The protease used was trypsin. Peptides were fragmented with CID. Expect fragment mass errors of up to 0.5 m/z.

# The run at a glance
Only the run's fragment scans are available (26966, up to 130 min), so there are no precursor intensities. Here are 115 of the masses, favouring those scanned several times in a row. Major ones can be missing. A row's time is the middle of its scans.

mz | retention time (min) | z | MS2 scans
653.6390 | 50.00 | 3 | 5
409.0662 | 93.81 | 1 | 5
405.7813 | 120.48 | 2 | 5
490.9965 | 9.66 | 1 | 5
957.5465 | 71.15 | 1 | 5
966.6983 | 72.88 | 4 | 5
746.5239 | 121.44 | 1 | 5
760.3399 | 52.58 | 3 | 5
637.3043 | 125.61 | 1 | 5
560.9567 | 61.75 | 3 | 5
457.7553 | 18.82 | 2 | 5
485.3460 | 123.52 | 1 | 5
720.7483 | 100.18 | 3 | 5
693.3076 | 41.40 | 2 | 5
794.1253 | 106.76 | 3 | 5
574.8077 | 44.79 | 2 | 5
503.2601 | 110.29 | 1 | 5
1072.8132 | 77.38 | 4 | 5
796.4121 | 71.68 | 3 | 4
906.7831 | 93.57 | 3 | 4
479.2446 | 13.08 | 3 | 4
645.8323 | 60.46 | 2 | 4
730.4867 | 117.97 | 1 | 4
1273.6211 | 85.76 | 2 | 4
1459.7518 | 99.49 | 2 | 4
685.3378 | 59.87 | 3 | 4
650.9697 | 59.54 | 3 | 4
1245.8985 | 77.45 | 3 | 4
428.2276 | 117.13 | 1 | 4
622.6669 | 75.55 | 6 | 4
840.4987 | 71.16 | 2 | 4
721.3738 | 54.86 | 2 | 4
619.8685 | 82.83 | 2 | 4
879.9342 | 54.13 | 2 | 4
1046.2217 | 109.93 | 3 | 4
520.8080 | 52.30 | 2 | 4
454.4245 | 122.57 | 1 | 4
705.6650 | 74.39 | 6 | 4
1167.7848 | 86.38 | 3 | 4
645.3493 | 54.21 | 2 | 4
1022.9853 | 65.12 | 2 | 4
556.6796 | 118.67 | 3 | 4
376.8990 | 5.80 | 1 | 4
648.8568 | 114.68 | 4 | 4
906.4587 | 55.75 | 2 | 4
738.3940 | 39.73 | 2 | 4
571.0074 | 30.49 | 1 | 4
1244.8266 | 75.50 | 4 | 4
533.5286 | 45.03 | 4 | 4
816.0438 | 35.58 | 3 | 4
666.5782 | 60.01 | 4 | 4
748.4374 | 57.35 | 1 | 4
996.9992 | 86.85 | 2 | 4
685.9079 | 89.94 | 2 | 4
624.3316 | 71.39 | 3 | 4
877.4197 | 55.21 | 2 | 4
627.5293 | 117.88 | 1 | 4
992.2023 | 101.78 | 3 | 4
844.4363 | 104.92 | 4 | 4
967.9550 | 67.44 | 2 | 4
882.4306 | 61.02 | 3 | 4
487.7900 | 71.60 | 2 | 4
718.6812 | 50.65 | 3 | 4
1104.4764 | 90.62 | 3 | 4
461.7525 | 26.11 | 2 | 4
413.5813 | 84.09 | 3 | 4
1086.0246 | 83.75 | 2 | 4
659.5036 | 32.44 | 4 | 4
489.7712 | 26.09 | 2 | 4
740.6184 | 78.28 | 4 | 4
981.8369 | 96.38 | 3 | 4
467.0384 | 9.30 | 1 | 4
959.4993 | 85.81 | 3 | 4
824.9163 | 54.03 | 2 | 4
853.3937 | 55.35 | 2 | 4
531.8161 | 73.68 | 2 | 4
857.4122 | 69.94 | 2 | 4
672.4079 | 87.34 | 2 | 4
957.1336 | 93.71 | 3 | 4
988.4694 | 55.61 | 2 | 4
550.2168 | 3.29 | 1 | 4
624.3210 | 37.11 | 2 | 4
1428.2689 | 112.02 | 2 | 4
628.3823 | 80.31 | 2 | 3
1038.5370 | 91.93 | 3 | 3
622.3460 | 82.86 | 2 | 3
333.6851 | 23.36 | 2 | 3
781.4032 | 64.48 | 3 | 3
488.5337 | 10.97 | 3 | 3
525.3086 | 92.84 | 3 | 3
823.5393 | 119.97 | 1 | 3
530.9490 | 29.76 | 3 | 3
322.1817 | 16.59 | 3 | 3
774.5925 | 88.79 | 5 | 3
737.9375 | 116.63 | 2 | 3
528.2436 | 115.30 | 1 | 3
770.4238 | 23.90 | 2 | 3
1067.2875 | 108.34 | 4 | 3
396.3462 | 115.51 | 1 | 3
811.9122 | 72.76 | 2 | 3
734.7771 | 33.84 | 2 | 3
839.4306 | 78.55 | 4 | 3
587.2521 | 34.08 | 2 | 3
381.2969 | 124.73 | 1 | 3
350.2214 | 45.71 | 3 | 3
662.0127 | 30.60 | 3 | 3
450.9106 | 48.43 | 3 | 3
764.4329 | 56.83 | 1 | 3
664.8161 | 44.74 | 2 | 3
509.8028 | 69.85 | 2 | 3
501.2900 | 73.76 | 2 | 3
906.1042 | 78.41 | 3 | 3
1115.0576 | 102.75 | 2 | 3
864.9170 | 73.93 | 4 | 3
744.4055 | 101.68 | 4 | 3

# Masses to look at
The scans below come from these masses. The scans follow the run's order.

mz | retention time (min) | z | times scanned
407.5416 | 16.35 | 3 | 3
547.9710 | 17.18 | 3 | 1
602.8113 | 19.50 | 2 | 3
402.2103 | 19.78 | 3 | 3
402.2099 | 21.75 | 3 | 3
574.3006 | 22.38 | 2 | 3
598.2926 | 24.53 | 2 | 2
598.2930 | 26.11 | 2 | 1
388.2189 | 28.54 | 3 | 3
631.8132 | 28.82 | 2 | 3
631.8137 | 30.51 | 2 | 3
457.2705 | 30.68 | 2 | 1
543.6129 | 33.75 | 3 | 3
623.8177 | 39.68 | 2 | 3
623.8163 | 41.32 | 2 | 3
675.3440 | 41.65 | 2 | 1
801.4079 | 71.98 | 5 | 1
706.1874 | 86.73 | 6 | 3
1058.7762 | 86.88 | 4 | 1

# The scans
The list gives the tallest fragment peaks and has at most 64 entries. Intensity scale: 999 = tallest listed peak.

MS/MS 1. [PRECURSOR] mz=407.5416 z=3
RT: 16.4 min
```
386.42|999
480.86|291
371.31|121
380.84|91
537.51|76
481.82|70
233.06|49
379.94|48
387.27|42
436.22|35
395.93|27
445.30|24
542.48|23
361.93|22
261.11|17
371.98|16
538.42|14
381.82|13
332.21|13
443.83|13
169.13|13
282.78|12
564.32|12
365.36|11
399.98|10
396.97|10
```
ID: M[Oxidation]LAEPVKTC[Carbamidomethyl]R - confident
Peak annotations:
* 233.06 = a(2)
* 380.84 = y(6)²⁺
* 436.22 = y(3)
* 445.30 = y(7)²⁺
* 480.86 = y(8)²⁺
* 537.51 = y(9)²⁺

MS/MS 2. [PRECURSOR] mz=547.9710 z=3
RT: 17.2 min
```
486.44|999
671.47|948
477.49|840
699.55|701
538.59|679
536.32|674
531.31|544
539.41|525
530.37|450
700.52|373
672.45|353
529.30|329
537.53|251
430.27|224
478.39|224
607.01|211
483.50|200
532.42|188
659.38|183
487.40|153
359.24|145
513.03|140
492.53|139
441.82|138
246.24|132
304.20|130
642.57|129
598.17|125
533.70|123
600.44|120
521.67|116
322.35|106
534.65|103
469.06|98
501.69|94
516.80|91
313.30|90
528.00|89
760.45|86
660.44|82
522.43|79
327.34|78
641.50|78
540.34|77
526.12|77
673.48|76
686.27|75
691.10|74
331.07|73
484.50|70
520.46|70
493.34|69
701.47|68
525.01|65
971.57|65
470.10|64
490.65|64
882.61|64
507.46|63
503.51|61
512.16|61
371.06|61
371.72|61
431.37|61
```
ID: RKTTLAPNTQTASPR - confident
Peak annotations:
* 359.24 = y(3)
* 430.27 = y(4)
* 431.37 = y(4) 13C
* 441.82 = b(8)²⁺
* 483.50 = b(9)-H2O²⁺
* 486.44 = y(9)²⁺
* 492.53 = b(9)²⁺
* 521.67 = y(10)²⁺
* 531.31 = y(5)
* 532.42 = y(5) 13C
* 600.44 = b(5)
* 607.01 = b(11)²⁺
* 642.57 = b(12)²⁺
* 659.38 = y(6)
* 660.44 = y(6) 13C
* 671.47 = b(6)
* 672.45 = b(6) 13C
* 760.45 = y(7)
* 882.61 = b(8)
* 971.57 = y(9)

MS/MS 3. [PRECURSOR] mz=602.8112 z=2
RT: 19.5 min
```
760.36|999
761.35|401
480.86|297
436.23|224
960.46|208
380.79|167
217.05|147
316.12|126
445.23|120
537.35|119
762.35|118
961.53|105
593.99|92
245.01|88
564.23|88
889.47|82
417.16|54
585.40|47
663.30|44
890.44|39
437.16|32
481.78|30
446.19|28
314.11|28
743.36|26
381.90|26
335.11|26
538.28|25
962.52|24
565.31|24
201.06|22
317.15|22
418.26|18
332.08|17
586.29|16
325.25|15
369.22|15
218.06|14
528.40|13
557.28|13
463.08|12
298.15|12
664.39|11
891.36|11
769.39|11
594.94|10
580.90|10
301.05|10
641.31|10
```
Compared with scan 1, the neutral mass is about 16.00 Da lighter. The peaks in common include scan 1's y(3), y(6)²⁺, y(8)²⁺ and y(9)²⁺.
ID: MLAEPVKTC[Carbamidomethyl]R - confident
Peak annotations:
* 217.05 = a(2)
* 245.01 = b(2)
* 316.12 = b(3)
* 335.11 = y(2)
* 380.79 = y(6)²⁺
* 417.16 = a(4)
* 436.23 = y(3)
* 437.16 = y(3) 13C
* 445.23 = b(4) or y(7)²⁺
* 480.86 = y(8)²⁺
* 537.35 = y(9)²⁺
* 564.23 = y(4)
* 565.31 = y(4) 13C
* 593.99 = prec-H2O²⁺
* 641.31 = b(6)
* 663.30 = y(5)
* 664.39 = y(5) 13C
* 743.36 = y(6)-NH3
* 760.36 = y(6)
* 761.35 = y(6) 13C
* 769.39 = b(7)
* 889.47 = y(7)
* 890.44 = y(7) 13C
* 960.46 = y(8)
* 961.53 = y(8) 13C

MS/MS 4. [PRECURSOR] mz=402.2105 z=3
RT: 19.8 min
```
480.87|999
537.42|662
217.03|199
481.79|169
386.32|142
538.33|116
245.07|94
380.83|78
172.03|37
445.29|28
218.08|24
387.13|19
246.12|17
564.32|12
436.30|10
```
The same neutral mass as scan 3, in a different charge state and at about the same time. The peaks in common include scan 3's b(2), y(4), y(6)²⁺, y(8)²⁺ and y(9)²⁺.
ID: MLAEPVKTC[Carbamidomethyl]R - confident
Peak annotations:
* 217.03 = a(2)
* 245.07 = b(2)
* 380.83 = y(6)²⁺
* 480.87 = y(8)²⁺
* 537.42 = y(9)²⁺
* 564.32 = y(4)

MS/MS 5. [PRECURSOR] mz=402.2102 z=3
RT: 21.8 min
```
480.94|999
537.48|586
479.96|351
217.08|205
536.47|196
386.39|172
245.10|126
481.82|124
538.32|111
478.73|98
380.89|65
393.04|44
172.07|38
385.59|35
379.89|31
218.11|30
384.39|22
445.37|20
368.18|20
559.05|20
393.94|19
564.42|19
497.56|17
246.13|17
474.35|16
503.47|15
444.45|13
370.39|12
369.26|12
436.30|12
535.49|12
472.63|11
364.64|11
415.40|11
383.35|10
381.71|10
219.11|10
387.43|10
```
Same precursor as scan 4, but 2 min later. The peaks in common include that scan's b(2), y(6)²⁺, y(8)²⁺ and y(9)²⁺.
ID: MLAEPVKTC[Carbamidomethyl]R - confident
Peak annotations:
* 217.08 = a(2)
* 245.10 = b(2)
* 380.89 = y(6)²⁺
* 385.59 = b(7)²⁺
* 480.94 = y(8)²⁺
* 537.48 = y(9)²⁺

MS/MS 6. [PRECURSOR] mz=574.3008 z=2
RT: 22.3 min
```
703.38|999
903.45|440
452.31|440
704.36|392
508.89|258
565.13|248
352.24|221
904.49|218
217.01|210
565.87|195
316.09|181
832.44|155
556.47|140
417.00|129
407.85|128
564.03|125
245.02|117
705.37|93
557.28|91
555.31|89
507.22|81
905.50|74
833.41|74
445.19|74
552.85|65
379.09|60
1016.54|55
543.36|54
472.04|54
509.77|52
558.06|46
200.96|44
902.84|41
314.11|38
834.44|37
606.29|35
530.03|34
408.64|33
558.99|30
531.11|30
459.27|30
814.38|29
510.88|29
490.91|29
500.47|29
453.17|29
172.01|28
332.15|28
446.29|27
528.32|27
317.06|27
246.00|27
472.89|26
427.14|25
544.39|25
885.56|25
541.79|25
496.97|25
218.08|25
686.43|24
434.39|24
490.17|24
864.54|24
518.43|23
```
Compared with scan 3, this peptide measures about 57.02 Da lighter. The peaks in common include scan 3's b(2) and b(3). Moved by the same mass, divided by the ion's charge: that scan's y(3) to 379.09, y(4) to 507.22, y(5) to 606.29, y(6) to 703.38, y(6)²⁺ to 352.24.
ID: MLAEPVKTCR - confident
Peak annotations:
* 217.01 = a(2)
* 245.02 = b(2)
* 316.09 = b(3)
* 352.24 = y(6)²⁺
* 379.09 = y(3)
* 407.85 = y(7)-H2O²⁺
* 417.00 = y(7)²⁺
* 427.14 = b(4)-H2O
* 445.19 = b(4)
* 446.29 = b(4) 13C
* 452.31 = y(8)²⁺
* 490.17 = y(4)-NH3
* 507.22 = y(4)
* 508.89 = y(9)²⁺
* 565.13 = prec-H2O²⁺
* 606.29 = y(5)
* 686.43 = y(6)-NH3
* 703.38 = y(6)
* 704.36 = y(6) 13C
* 814.38 = y(7)-H2O
* 832.44 = y(7)
* 833.41 = y(7) 13C
* 903.45 = y(8)
* 904.49 = y(8) 13C
* 1016.54 = y(9)

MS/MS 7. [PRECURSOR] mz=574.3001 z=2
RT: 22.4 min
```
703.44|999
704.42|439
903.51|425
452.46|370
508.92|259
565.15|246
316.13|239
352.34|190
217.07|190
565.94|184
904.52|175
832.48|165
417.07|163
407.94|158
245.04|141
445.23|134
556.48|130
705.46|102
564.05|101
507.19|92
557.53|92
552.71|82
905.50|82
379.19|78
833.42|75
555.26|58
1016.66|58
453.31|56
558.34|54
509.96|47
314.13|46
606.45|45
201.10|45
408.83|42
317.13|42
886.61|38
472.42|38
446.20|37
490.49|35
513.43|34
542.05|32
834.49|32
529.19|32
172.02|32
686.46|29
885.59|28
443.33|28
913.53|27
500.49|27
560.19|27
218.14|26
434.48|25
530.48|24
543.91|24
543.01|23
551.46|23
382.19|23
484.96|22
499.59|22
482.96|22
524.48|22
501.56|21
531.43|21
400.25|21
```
Same precursor as scan 6 and at about the same time. Shared peaks include scan 6's y(5), y(6), y(6)²⁺, y(7), y(8), y(8)²⁺, y(9) and y(9)²⁺.
ID: MLAEPVKTCR - confident
Peak annotations:
* 217.07 = a(2)
* 245.04 = b(2)
* 316.13 = b(3)
* 352.34 = y(6)²⁺
* 379.19 = y(3)
* 407.94 = y(7)-H2O²⁺
* 445.23 = b(4)
* 446.20 = b(4) 13C
* 452.46 = y(8)²⁺
* 507.19 = y(4)
* 508.92 = y(9)²⁺
* 565.15 = prec-H2O²⁺
* 606.45 = y(5)
* 686.46 = y(6)-NH3
* 703.44 = y(6)
* 704.42 = y(6) 13C
* 832.48 = y(7)
* 833.42 = y(7) 13C
* 903.51 = y(8)
* 904.52 = y(8) 13C
* 1016.66 = y(9)

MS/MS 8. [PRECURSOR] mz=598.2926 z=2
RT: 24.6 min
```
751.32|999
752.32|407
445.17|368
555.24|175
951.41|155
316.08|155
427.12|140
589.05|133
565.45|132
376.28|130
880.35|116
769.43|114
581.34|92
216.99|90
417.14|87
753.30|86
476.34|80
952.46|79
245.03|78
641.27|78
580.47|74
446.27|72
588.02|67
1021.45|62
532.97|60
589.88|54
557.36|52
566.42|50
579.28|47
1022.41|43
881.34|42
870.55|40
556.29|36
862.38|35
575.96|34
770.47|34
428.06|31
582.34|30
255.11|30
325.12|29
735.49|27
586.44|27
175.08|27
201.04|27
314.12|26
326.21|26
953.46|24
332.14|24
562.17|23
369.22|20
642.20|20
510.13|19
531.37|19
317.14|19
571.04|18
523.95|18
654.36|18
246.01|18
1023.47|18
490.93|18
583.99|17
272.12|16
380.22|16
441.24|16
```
Relative to scan 3, the neutral mass is about 9.04 Da lighter. The peaks in common include that scan's b(2), b(3), b(6) and b(7). Shifted by that mass, divided by the ion's charge: that scan's y(4) to 555.24, y(6) to 751.32, y(6)²⁺ to 376.28, y(7) to 880.35, y(8) to 951.41.
ID: MLAEPVKTC[Trioxidation]R - fairly confident
Peak annotations:
* 175.08 = y(1)
* 216.99 = a(2)
* 245.03 = b(2)
* 316.08 = b(3)
* 376.28 = y(6)²⁺
* 417.14 = a(4)
* 427.12 = y(3) or b(4)-H2O
* 445.17 = b(4)
* 446.27 = b(4) 13C
* 476.34 = y(8)²⁺
* 555.24 = y(4)
* 556.29 = y(4) 13C
* 589.05 = prec-H2O²⁺
* 641.27 = b(6)
* 642.20 = b(6) 13C
* 751.32 = y(6)
* 752.32 = y(6) 13C
* 769.43 = b(7)
* 770.47 = b(7) 13C
* 862.38 = y(7)-H2O
* 870.55 = b(8)
* 880.35 = y(7)
* 881.34 = y(7) 13C
* 951.41 = y(8)
* 952.46 = y(8) 13C
* 1021.45 = b(9)
* 1022.41 = b(9) 13C

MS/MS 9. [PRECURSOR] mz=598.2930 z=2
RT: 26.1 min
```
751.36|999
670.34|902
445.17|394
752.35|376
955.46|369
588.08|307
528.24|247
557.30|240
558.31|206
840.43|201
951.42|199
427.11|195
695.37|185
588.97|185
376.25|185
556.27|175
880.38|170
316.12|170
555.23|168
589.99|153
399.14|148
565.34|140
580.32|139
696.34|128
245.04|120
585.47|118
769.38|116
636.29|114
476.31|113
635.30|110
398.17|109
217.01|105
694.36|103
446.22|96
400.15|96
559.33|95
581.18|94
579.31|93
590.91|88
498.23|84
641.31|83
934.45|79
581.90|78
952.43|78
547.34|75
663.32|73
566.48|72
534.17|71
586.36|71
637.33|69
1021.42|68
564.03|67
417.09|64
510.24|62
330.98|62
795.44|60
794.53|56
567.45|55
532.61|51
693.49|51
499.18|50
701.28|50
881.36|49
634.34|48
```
Same precursor as scan 8, but 2 min later. Recurring here: that scan's b(6), b(7), b(9), y(4), y(6), y(7), y(8) and y(8)²⁺.
ID: MLAEPVKTC[Trioxidation]R - fairly confident
Peak annotations:
* 217.01 = a(2)
* 245.04 = b(2)
* 316.12 = b(3)
* 376.25 = y(6)²⁺ or b(7)-H2O²⁺
* 417.09 = a(4)
* 427.11 = y(3)
* 445.17 = b(4)
* 446.22 = b(4) 13C
* 476.31 = y(8)²⁺
* 555.23 = y(4)
* 636.29 = y(5)-H2O
* 641.31 = b(6)
* 751.36 = y(6)
* 752.35 = y(6) 13C
* 769.38 = b(7)
* 880.38 = y(7)
* 881.36 = y(7) 13C
* 934.45 = y(8)-NH3
* 951.42 = y(8)
* 952.43 = y(8) 13C
* 1021.42 = b(9)

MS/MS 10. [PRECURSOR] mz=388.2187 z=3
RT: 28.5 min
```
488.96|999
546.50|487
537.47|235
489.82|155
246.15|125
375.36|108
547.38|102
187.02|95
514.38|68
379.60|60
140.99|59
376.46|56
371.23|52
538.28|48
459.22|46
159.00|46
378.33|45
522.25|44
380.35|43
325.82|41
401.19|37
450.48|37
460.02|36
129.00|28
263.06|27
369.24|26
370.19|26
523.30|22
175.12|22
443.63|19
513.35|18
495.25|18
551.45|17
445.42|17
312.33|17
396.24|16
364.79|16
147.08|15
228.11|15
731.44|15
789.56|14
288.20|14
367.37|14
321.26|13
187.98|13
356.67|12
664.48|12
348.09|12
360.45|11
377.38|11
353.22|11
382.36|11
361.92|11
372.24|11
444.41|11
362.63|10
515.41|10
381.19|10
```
ID: ADGK[Acetyl]VKFEVK - fairly confident; else ADGKVK[Acetyl]FEVK - doubtful
Same sequence; the site is what is uncertain.
Peak annotations, assuming the first:
* 129.00 = y(1)-H2O
* 159.00 = a(2)
* 187.02 = b(2)
* 246.15 = y(2)
* 325.82 = y(5)²⁺
* 375.36 = y(6)²⁺ or y(3)
* 459.22 = b(8)²⁺
* 488.96 = y(8)²⁺
* 522.25 = y(4)
* 537.47 = y(9)-H2O²⁺
* 546.50 = y(9)²⁺

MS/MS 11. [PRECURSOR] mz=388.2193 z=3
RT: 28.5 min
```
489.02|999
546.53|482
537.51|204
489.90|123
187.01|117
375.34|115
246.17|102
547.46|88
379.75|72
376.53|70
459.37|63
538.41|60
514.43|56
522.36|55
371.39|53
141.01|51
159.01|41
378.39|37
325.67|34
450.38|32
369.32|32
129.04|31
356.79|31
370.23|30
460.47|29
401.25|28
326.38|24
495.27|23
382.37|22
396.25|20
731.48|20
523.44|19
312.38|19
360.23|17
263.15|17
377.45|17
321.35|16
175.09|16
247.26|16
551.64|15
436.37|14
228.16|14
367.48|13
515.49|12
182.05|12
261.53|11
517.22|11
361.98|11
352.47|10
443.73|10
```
Same precursor as scan 10 and at about the same time. Shared peaks include that scan's b(2), b(8)²⁺, y(2), y(4), y(5)²⁺, y(8)²⁺ and y(9)²⁺.
ID: ADGK[Acetyl]VKFEVK - fairly confident; else ADGKVK[Acetyl]FEVK - doubtful
Same sequence; the site is what is uncertain.
Peak annotations, assuming the first:
* 129.04 = y(1)-H2O
* 159.01 = a(2)
* 187.01 = b(2)
* 246.17 = y(2)
* 325.67 = y(5)²⁺
* 375.34 = y(3) or y(6)²⁺
* 382.37 = prec-H2O³⁺
* 396.25 = b(4)-H2O
* 459.37 = b(8)²⁺
* 489.02 = y(8)²⁺
* 495.27 = b(5)-H2O
* 522.36 = y(4)
* 523.44 = y(4) 13C
* 537.51 = y(9)-H2O²⁺
* 546.53 = y(9)²⁺

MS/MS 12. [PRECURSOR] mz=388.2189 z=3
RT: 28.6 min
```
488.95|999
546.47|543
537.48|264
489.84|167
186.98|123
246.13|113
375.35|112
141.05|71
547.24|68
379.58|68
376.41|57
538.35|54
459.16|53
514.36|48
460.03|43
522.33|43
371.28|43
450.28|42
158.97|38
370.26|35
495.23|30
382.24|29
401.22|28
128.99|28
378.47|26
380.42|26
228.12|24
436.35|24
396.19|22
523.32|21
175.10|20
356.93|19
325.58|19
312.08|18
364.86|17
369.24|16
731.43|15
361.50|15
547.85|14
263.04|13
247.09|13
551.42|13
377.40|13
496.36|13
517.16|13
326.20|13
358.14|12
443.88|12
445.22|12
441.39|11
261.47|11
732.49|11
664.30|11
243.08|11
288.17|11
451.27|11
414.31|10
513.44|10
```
The same precursor as scan 10 and at about the same time. Recurring here: that scan's b(2), b(8)²⁺, y(2), y(4), y(8)²⁺ and y(9)²⁺.
ID: ADGK[Acetyl]VKFEVK - confident
Peak annotations:
* 158.97 = a(2)
* 186.98 = b(2)
* 228.12 = y(2)-H2O
* 246.13 = y(2)
* 375.35 = y(3) or y(6)²⁺
* 396.19 = b(4)-H2O
* 459.16 = b(8)²⁺
* 488.95 = y(8)²⁺
* 495.23 = b(5)-H2O
* 496.36 = b(5)-H2O 13C
* 522.33 = y(4)
* 537.48 = y(9)-H2O²⁺
* 546.47 = y(9)²⁺

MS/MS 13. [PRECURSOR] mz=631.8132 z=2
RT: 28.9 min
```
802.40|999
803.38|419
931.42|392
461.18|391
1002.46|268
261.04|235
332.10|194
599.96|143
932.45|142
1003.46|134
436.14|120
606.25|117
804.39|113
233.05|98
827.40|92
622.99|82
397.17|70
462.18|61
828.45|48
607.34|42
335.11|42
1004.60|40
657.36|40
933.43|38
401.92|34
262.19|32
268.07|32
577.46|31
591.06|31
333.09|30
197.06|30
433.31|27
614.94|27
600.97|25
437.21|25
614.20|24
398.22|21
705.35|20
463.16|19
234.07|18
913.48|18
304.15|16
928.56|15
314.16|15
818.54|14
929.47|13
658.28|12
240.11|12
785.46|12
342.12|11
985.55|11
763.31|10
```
Compared with scan 3, this peptide measures about 58.00 Da heavier. Shared peaks include scan 3's y(2) and y(3). Shifted by that mass: scan 3's b(7) to 827.40.
ID: M[Oxidation]LAEPVK[Acetyl]TC[Carbamidomethyl]R - confident
Peak annotations:
* 233.05 = a(2)
* 261.04 = b(2)
* 304.15 = a(3)
* 314.16 = b(3)-H2O
* 332.10 = b(3)
* 335.11 = y(2)
* 401.92 = y(6)²⁺
* 433.31 = a(4)
* 436.14 = y(3)
* 437.21 = y(3) 13C
* 461.18 = b(4)
* 462.18 = b(4) 13C
* 606.25 = y(4)
* 607.34 = y(4) 13C
* 622.99 = prec-H2O²⁺
* 657.36 = b(6)
* 658.28 = b(6) 13C
* 705.35 = y(5)
* 802.40 = y(6)
* 803.38 = y(6) 13C
* 827.40 = b(7)
* 828.45 = b(7) 13C
* 931.42 = y(7)
* 932.45 = y(7) 13C
* 1002.46 = y(8)
* 1003.46 = y(8) 13C

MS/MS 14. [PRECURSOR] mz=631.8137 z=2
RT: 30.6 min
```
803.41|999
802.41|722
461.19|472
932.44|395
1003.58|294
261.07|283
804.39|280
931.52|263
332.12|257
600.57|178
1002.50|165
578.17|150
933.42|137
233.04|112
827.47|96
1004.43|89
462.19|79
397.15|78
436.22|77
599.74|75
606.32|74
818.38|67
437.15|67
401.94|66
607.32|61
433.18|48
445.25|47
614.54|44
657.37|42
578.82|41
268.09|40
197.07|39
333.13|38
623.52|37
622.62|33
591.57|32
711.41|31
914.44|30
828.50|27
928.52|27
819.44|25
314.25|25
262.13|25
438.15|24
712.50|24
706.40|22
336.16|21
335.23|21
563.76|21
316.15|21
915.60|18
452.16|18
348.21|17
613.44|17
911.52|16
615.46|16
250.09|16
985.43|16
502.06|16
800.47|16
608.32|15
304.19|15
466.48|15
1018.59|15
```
Same precursor as scan 13, but 2 min later. Recurring here: scan 13's b(6), b(7), y(2), y(3), y(4), y(6), y(7) and y(8).
ID: M[Oxidation]LAEPVK[Acetyl]TC[Carbamidomethyl]R - confident
Peak annotations:
* 233.04 = a(2)
* 261.07 = b(2)
* 304.19 = a(3)
* 314.25 = b(3)-H2O
* 332.12 = b(3)
* 335.23 = y(2)
* 433.18 = a(4)
* 436.22 = y(3)
* 461.19 = b(4)
* 462.19 = b(4) 13C
* 606.32 = y(4)
* 657.37 = b(6)
* 802.41 = y(6)
* 827.47 = b(7)
* 828.50 = b(7) 13C
* 914.44 = y(7)-NH3
* 915.60 = y(7)-NH3 13C
* 928.52 = b(8)
* 931.52 = y(7)
* 1002.50 = y(8)

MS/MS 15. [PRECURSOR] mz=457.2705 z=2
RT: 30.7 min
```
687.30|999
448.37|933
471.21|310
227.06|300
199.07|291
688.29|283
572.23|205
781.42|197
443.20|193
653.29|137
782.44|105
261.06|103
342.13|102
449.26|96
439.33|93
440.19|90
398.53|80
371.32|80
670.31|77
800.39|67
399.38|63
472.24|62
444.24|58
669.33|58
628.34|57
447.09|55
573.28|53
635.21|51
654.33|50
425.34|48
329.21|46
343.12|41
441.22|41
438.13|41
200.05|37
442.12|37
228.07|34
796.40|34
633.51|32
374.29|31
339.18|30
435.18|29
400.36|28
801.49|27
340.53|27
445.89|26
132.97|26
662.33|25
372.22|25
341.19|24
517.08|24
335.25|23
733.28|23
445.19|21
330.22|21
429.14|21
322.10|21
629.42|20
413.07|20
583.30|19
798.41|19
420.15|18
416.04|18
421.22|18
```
ID: LLDTPIKN - confident
Peak annotations:
* 132.97 = y(1)
* 199.07 = a(2)
* 227.06 = b(2)
* 261.06 = y(2)
* 342.13 = b(3)
* 374.29 = y(3)
* 443.20 = b(4)
* 444.24 = b(4) 13C
* 448.37 = prec-H2O²⁺
* 471.21 = y(4)
* 472.24 = y(4) 13C
* 572.23 = y(5)
* 573.28 = y(5) 13C
* 635.21 = b(6)-H2O
* 653.29 = b(6)
* 654.33 = b(6) 13C
* 669.33 = y(6)-H2O
* 670.31 = y(6)-NH3
* 687.30 = y(6)
* 688.29 = y(6) 13C
* 781.42 = b(7)
* 782.44 = b(7) 13C
* 800.39 = y(7)
* 801.49 = y(7) 13C

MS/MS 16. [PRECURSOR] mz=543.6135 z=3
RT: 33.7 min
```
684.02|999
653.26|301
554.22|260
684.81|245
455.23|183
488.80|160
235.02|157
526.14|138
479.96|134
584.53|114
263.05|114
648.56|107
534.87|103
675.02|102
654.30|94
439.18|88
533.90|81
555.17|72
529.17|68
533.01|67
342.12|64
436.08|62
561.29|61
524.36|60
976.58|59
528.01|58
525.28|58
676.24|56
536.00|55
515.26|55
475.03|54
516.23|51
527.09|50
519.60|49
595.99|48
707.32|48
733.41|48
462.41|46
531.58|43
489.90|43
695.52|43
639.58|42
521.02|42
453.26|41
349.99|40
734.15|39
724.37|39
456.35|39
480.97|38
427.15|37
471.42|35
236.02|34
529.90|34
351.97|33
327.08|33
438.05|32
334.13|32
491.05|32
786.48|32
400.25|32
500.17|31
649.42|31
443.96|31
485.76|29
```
ID: YVAQVDKTAVDTYR - confident
Peak annotations:
* 235.02 = a(2)
* 263.05 = b(2)
* 334.13 = b(3)
* 439.18 = y(3)
* 453.26 = b(8)²⁺
* 479.96 = b(9)-H2O²⁺
* 488.80 = b(9)²⁺
* 534.87 = y(9)²⁺
* 554.22 = y(4)
* 555.17 = y(4) 13C
* 561.29 = b(5)
* 584.53 = y(10)²⁺
* 648.56 = y(11)²⁺
* 653.26 = y(5)
* 654.30 = y(5) 13C
* 675.02 = y(12)-H2O²⁺
* 684.02 = y(12)²⁺
* 707.32 = y(6)-NH3
* 724.37 = y(6)
* 733.41 = y(13)²⁺
* 976.58 = b(9)

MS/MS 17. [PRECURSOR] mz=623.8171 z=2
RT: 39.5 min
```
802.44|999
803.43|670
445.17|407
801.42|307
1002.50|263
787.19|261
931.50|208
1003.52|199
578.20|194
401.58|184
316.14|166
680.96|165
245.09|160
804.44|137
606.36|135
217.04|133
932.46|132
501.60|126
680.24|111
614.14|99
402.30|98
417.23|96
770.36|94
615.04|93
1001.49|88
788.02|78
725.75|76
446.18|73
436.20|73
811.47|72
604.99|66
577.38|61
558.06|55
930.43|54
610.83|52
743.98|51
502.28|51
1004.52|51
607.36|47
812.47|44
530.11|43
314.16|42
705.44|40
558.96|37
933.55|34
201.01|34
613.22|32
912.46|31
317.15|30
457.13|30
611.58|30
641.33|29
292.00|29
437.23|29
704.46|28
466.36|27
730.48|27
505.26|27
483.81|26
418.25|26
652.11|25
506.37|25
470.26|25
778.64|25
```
Relative to scan 13, the neutral mass is about 15.99 Da lighter. Recurring here: scan 13's y(3), y(4), y(5), y(6), y(7) and y(8). Shifted by that mass: scan 13's b(2) to 245.09, b(3) to 316.14, b(4) to 445.17, b(6) to 641.33, b(7) to 811.47.
ID: MLAEPVK[Acetyl]TC[Carbamidomethyl]R - confident
Peak annotations:
* 217.04 = a(2)
* 245.09 = b(2)
* 316.14 = b(3)
* 417.23 = a(4)
* 436.20 = y(3)
* 437.23 = y(3) 13C
* 445.17 = b(4)
* 446.18 = b(4) 13C
* 466.36 = y(7)²⁺
* 606.36 = y(4)
* 607.36 = y(4) 13C
* 641.33 = b(6)
* 705.44 = y(5)
* 802.44 = y(6)
* 803.43 = y(6) 13C
* 811.47 = b(7)
* 812.47 = b(7) 13C
* 912.46 = b(8)
* 931.50 = y(7)
* 932.46 = y(7) 13C
* 1002.50 = y(8)
* 1003.52 = y(8) 13C

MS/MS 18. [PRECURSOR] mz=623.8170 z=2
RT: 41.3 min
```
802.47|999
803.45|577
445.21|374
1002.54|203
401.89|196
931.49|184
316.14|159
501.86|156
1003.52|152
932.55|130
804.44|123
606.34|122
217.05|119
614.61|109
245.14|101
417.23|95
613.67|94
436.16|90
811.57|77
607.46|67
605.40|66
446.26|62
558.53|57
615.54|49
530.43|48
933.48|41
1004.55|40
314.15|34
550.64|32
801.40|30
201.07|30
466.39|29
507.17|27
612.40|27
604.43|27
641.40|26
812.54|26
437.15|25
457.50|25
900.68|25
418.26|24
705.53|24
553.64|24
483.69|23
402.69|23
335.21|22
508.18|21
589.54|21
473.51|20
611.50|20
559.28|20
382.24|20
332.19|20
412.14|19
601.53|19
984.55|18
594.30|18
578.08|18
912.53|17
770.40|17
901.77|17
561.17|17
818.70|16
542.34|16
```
Same precursor as scan 17, but 2 min later. Recurring here: that scan's b(8), y(3), y(4), y(5), y(6), y(7), y(7)²⁺ and y(8).
ID: MLAEPVK[Acetyl]TC[Carbamidomethyl]R - confident
Peak annotations:
* 217.05 = a(2)
* 245.14 = b(2)
* 316.14 = b(3)
* 335.21 = y(2)
* 401.89 = y(6)²⁺
* 417.23 = a(4)
* 436.16 = y(3)
* 437.15 = y(3) 13C
* 445.21 = b(4)
* 446.26 = b(4) 13C
* 466.39 = y(7)²⁺
* 501.86 = y(8)²⁺
* 542.34 = b(5)
* 606.34 = y(4)
* 614.61 = prec-H2O²⁺
* 641.40 = b(6)
* 705.53 = y(5)
* 802.47 = y(6)
* 803.45 = y(6) 13C
* 811.57 = b(7)
* 812.54 = b(7) 13C
* 912.53 = b(8)
* 931.49 = y(7)
* 932.55 = y(7) 13C
* 984.55 = y(8)-H2O
* 1002.54 = y(8)
* 1003.52 = y(8) 13C

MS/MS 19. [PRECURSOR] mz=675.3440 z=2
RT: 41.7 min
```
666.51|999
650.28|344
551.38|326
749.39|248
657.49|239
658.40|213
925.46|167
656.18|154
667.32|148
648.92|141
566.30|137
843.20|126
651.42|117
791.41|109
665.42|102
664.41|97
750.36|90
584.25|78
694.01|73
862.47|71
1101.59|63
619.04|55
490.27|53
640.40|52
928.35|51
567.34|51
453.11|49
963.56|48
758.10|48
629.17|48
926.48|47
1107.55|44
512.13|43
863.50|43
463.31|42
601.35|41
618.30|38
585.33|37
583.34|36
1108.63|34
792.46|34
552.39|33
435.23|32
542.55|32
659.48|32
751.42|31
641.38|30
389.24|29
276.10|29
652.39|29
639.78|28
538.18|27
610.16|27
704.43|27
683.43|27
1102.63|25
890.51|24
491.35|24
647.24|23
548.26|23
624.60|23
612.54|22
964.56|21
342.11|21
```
ID: QNGSTLVC[Carbamidomethyl]TLTR - confident
Peak annotations:
* 276.10 = y(2)
* 389.24 = y(3)
* 490.27 = y(4)
* 491.35 = y(4) 13C
* 583.34 = b(6)-H2O
* 584.25 = b(6)-NH3
* 585.33 = b(6)-NH3 13C
* 601.35 = b(6)
* 650.28 = y(5)
* 651.42 = y(5) 13C
* 666.51 = prec-H2O²⁺
* 683.43 = b(7)-NH3
* 749.39 = y(6)
* 750.36 = y(6) 13C
* 843.20 = b(8)-NH3
* 862.47 = y(7)
* 863.50 = y(7) 13C
* 963.56 = y(8)
* 964.56 = y(8) 13C
* 1107.55 = y(10)
* 1108.63 = y(10) 13C

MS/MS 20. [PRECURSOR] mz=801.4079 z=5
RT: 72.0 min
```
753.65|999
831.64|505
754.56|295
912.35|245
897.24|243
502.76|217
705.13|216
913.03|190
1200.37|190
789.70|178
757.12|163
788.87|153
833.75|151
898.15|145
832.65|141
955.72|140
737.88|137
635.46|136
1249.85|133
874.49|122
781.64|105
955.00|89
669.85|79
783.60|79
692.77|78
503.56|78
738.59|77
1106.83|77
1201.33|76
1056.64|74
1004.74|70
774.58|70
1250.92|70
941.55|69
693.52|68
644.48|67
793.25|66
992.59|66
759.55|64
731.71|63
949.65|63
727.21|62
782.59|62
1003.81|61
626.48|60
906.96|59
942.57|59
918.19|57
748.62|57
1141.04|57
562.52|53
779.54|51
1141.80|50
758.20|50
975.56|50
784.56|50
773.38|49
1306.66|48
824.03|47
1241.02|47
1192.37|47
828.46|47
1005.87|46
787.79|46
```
ID: IKHTAIDGGTFQNEITDRNVMGVPAVFVNGKEFGQGR - fairly confident
Peak annotations:
* 635.46 = b(12)²⁺
* 705.13 = y(13)²⁺ or b(19)³⁺
* 737.88 = b(20)³⁺
* 753.65 = y(14)²⁺
* 757.12 = b(14)²⁺
* 779.54 = b(7)
* 781.64 = b(21)³⁺
* 833.75 = b(23)³⁺
* 874.49 = y(24)³⁺
* 897.24 = y(17)²⁺
* 955.00 = y(26)³⁺
* 992.59 = y(9)
* 1200.37 = b(22)²⁺
* 1249.85 = b(23)²⁺

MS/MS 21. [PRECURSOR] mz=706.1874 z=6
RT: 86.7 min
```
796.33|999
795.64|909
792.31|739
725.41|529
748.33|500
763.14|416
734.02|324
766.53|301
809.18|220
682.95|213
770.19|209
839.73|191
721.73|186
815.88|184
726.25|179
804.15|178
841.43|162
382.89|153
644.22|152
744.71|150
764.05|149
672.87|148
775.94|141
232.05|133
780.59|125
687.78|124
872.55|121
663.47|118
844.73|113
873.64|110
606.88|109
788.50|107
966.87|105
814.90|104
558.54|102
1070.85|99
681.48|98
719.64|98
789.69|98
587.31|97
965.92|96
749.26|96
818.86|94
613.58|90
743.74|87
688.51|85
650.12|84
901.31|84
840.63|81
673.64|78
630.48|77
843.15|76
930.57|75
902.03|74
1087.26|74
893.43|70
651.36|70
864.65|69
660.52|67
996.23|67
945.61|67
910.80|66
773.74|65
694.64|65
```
ID: C[Carbamidomethyl]VEQIIEKDEGPFYTHLGAGPNVAAIREIMEERFGQK - fairly confident
Peak annotations:
* 232.05 = a(2)
* 382.89 = y(6)²⁺
* 558.54 = b(9)²⁺
* 630.48 = b(5)
* 725.41 = y(20)³⁺ or b(6)-H2O
* 763.14 = y(21)³⁺
* 804.15 = y(13)²⁺
* 839.73 = y(14)²⁺
* 872.55 = b(7)
* 893.43 = y(7)
* 945.61 = y(25)³⁺
* 1087.26 = y(20)²⁺

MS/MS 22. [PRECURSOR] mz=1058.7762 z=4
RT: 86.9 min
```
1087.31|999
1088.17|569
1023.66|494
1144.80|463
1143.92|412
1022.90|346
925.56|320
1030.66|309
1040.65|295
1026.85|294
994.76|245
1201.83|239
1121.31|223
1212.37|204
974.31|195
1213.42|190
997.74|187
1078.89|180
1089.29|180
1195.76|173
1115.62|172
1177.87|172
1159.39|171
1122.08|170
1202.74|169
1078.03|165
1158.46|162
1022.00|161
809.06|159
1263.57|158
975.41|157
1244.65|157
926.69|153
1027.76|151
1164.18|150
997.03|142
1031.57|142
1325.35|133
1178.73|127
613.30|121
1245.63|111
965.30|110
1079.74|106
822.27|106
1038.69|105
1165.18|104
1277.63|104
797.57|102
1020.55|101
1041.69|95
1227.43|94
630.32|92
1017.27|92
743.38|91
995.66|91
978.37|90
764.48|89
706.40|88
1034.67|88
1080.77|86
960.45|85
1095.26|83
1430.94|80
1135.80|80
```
ID: C[Carbamidomethyl]VEQIIEKDEGPFYTHLGAGPNVAAIREIMEERFGQK - fairly confident
Peak annotations:
* 613.30 = b(5)-NH3
* 630.32 = b(5)
* 743.38 = b(6)
* 764.48 = y(6)
* 994.76 = y(17)²⁺
* 1022.90 = y(18)²⁺
* 1030.66 = b(17)²⁺
* 1087.31 = y(20)²⁺
* 1115.62 = b(9)
* 1143.92 = y(21)²⁺
* 1212.37 = y(22)²⁺
* 1244.65 = b(10)
* 1245.63 = b(10) 13C

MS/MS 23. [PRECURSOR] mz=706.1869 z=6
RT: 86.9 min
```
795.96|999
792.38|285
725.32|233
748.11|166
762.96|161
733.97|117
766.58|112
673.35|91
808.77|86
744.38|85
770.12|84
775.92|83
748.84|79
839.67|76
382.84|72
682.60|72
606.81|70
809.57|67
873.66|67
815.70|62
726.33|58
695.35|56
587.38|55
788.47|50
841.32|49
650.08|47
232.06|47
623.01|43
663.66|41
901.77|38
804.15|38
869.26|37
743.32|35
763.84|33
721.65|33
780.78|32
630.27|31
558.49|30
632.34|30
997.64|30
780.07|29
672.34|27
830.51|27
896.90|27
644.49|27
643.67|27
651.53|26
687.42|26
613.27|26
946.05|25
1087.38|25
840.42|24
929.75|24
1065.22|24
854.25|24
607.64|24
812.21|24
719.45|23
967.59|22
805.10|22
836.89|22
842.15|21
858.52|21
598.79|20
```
ID: C[Carbamidomethyl]VEQIIEKDEGPFYTHLGAGPNVAAIREIMEERFGQK - fairly confident
Peak annotations:
* 613.27 = b(5)-NH3
* 630.27 = b(5)
* 725.32 = b(6)-H2O or y(20)³⁺
* 743.32 = b(6)
* 762.96 = y(21)³⁺
* 808.77 = y(22)³⁺

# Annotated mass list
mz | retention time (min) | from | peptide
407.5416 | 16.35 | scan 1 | M[Oxidation]LAEPVKTC[Carbamidomethyl]R
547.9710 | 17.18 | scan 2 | RKTTLAPNTQTASPR
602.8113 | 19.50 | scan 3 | MLAEPVKTC[Carbamidomethyl]R
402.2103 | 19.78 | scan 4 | MLAEPVKTC[Carbamidomethyl]R
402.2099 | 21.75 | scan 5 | MLAEPVKTC[Carbamidomethyl]R
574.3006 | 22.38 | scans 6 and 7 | MLAEPVKTCR
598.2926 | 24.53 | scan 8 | MLAEPVKTC[Trioxidation]R
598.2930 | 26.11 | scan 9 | MLAEPVKTC[Trioxidation]R
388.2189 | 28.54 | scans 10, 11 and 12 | ADGK[Acetyl]VKFEVK
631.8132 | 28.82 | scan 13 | M[Oxidation]LAEPVK[Acetyl]TC[Carbamidomethyl]R
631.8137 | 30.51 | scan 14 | M[Oxidation]LAEPVK[Acetyl]TC[Carbamidomethyl]R
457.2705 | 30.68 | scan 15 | LLDTPIKN
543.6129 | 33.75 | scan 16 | YVAQVDKTAVDTYR
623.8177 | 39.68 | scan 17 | MLAEPVK[Acetyl]TC[Carbamidomethyl]R
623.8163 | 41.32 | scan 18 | MLAEPVK[Acetyl]TC[Carbamidomethyl]R
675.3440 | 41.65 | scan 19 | QNGSTLVC[Carbamidomethyl]TLTR
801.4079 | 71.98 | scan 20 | IKHTAIDGGTFQNEITDRNVMGVPAVFVNGKEFGQGR
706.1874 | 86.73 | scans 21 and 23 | C[Carbamidomethyl]VEQIIEKDEGPFYTHLGAGPNVAAIREIMEERFGQK
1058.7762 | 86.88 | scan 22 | C[Carbamidomethyl]VEQIIEKDEGPFYTHLGAGPNVAAIREIMEERFGQK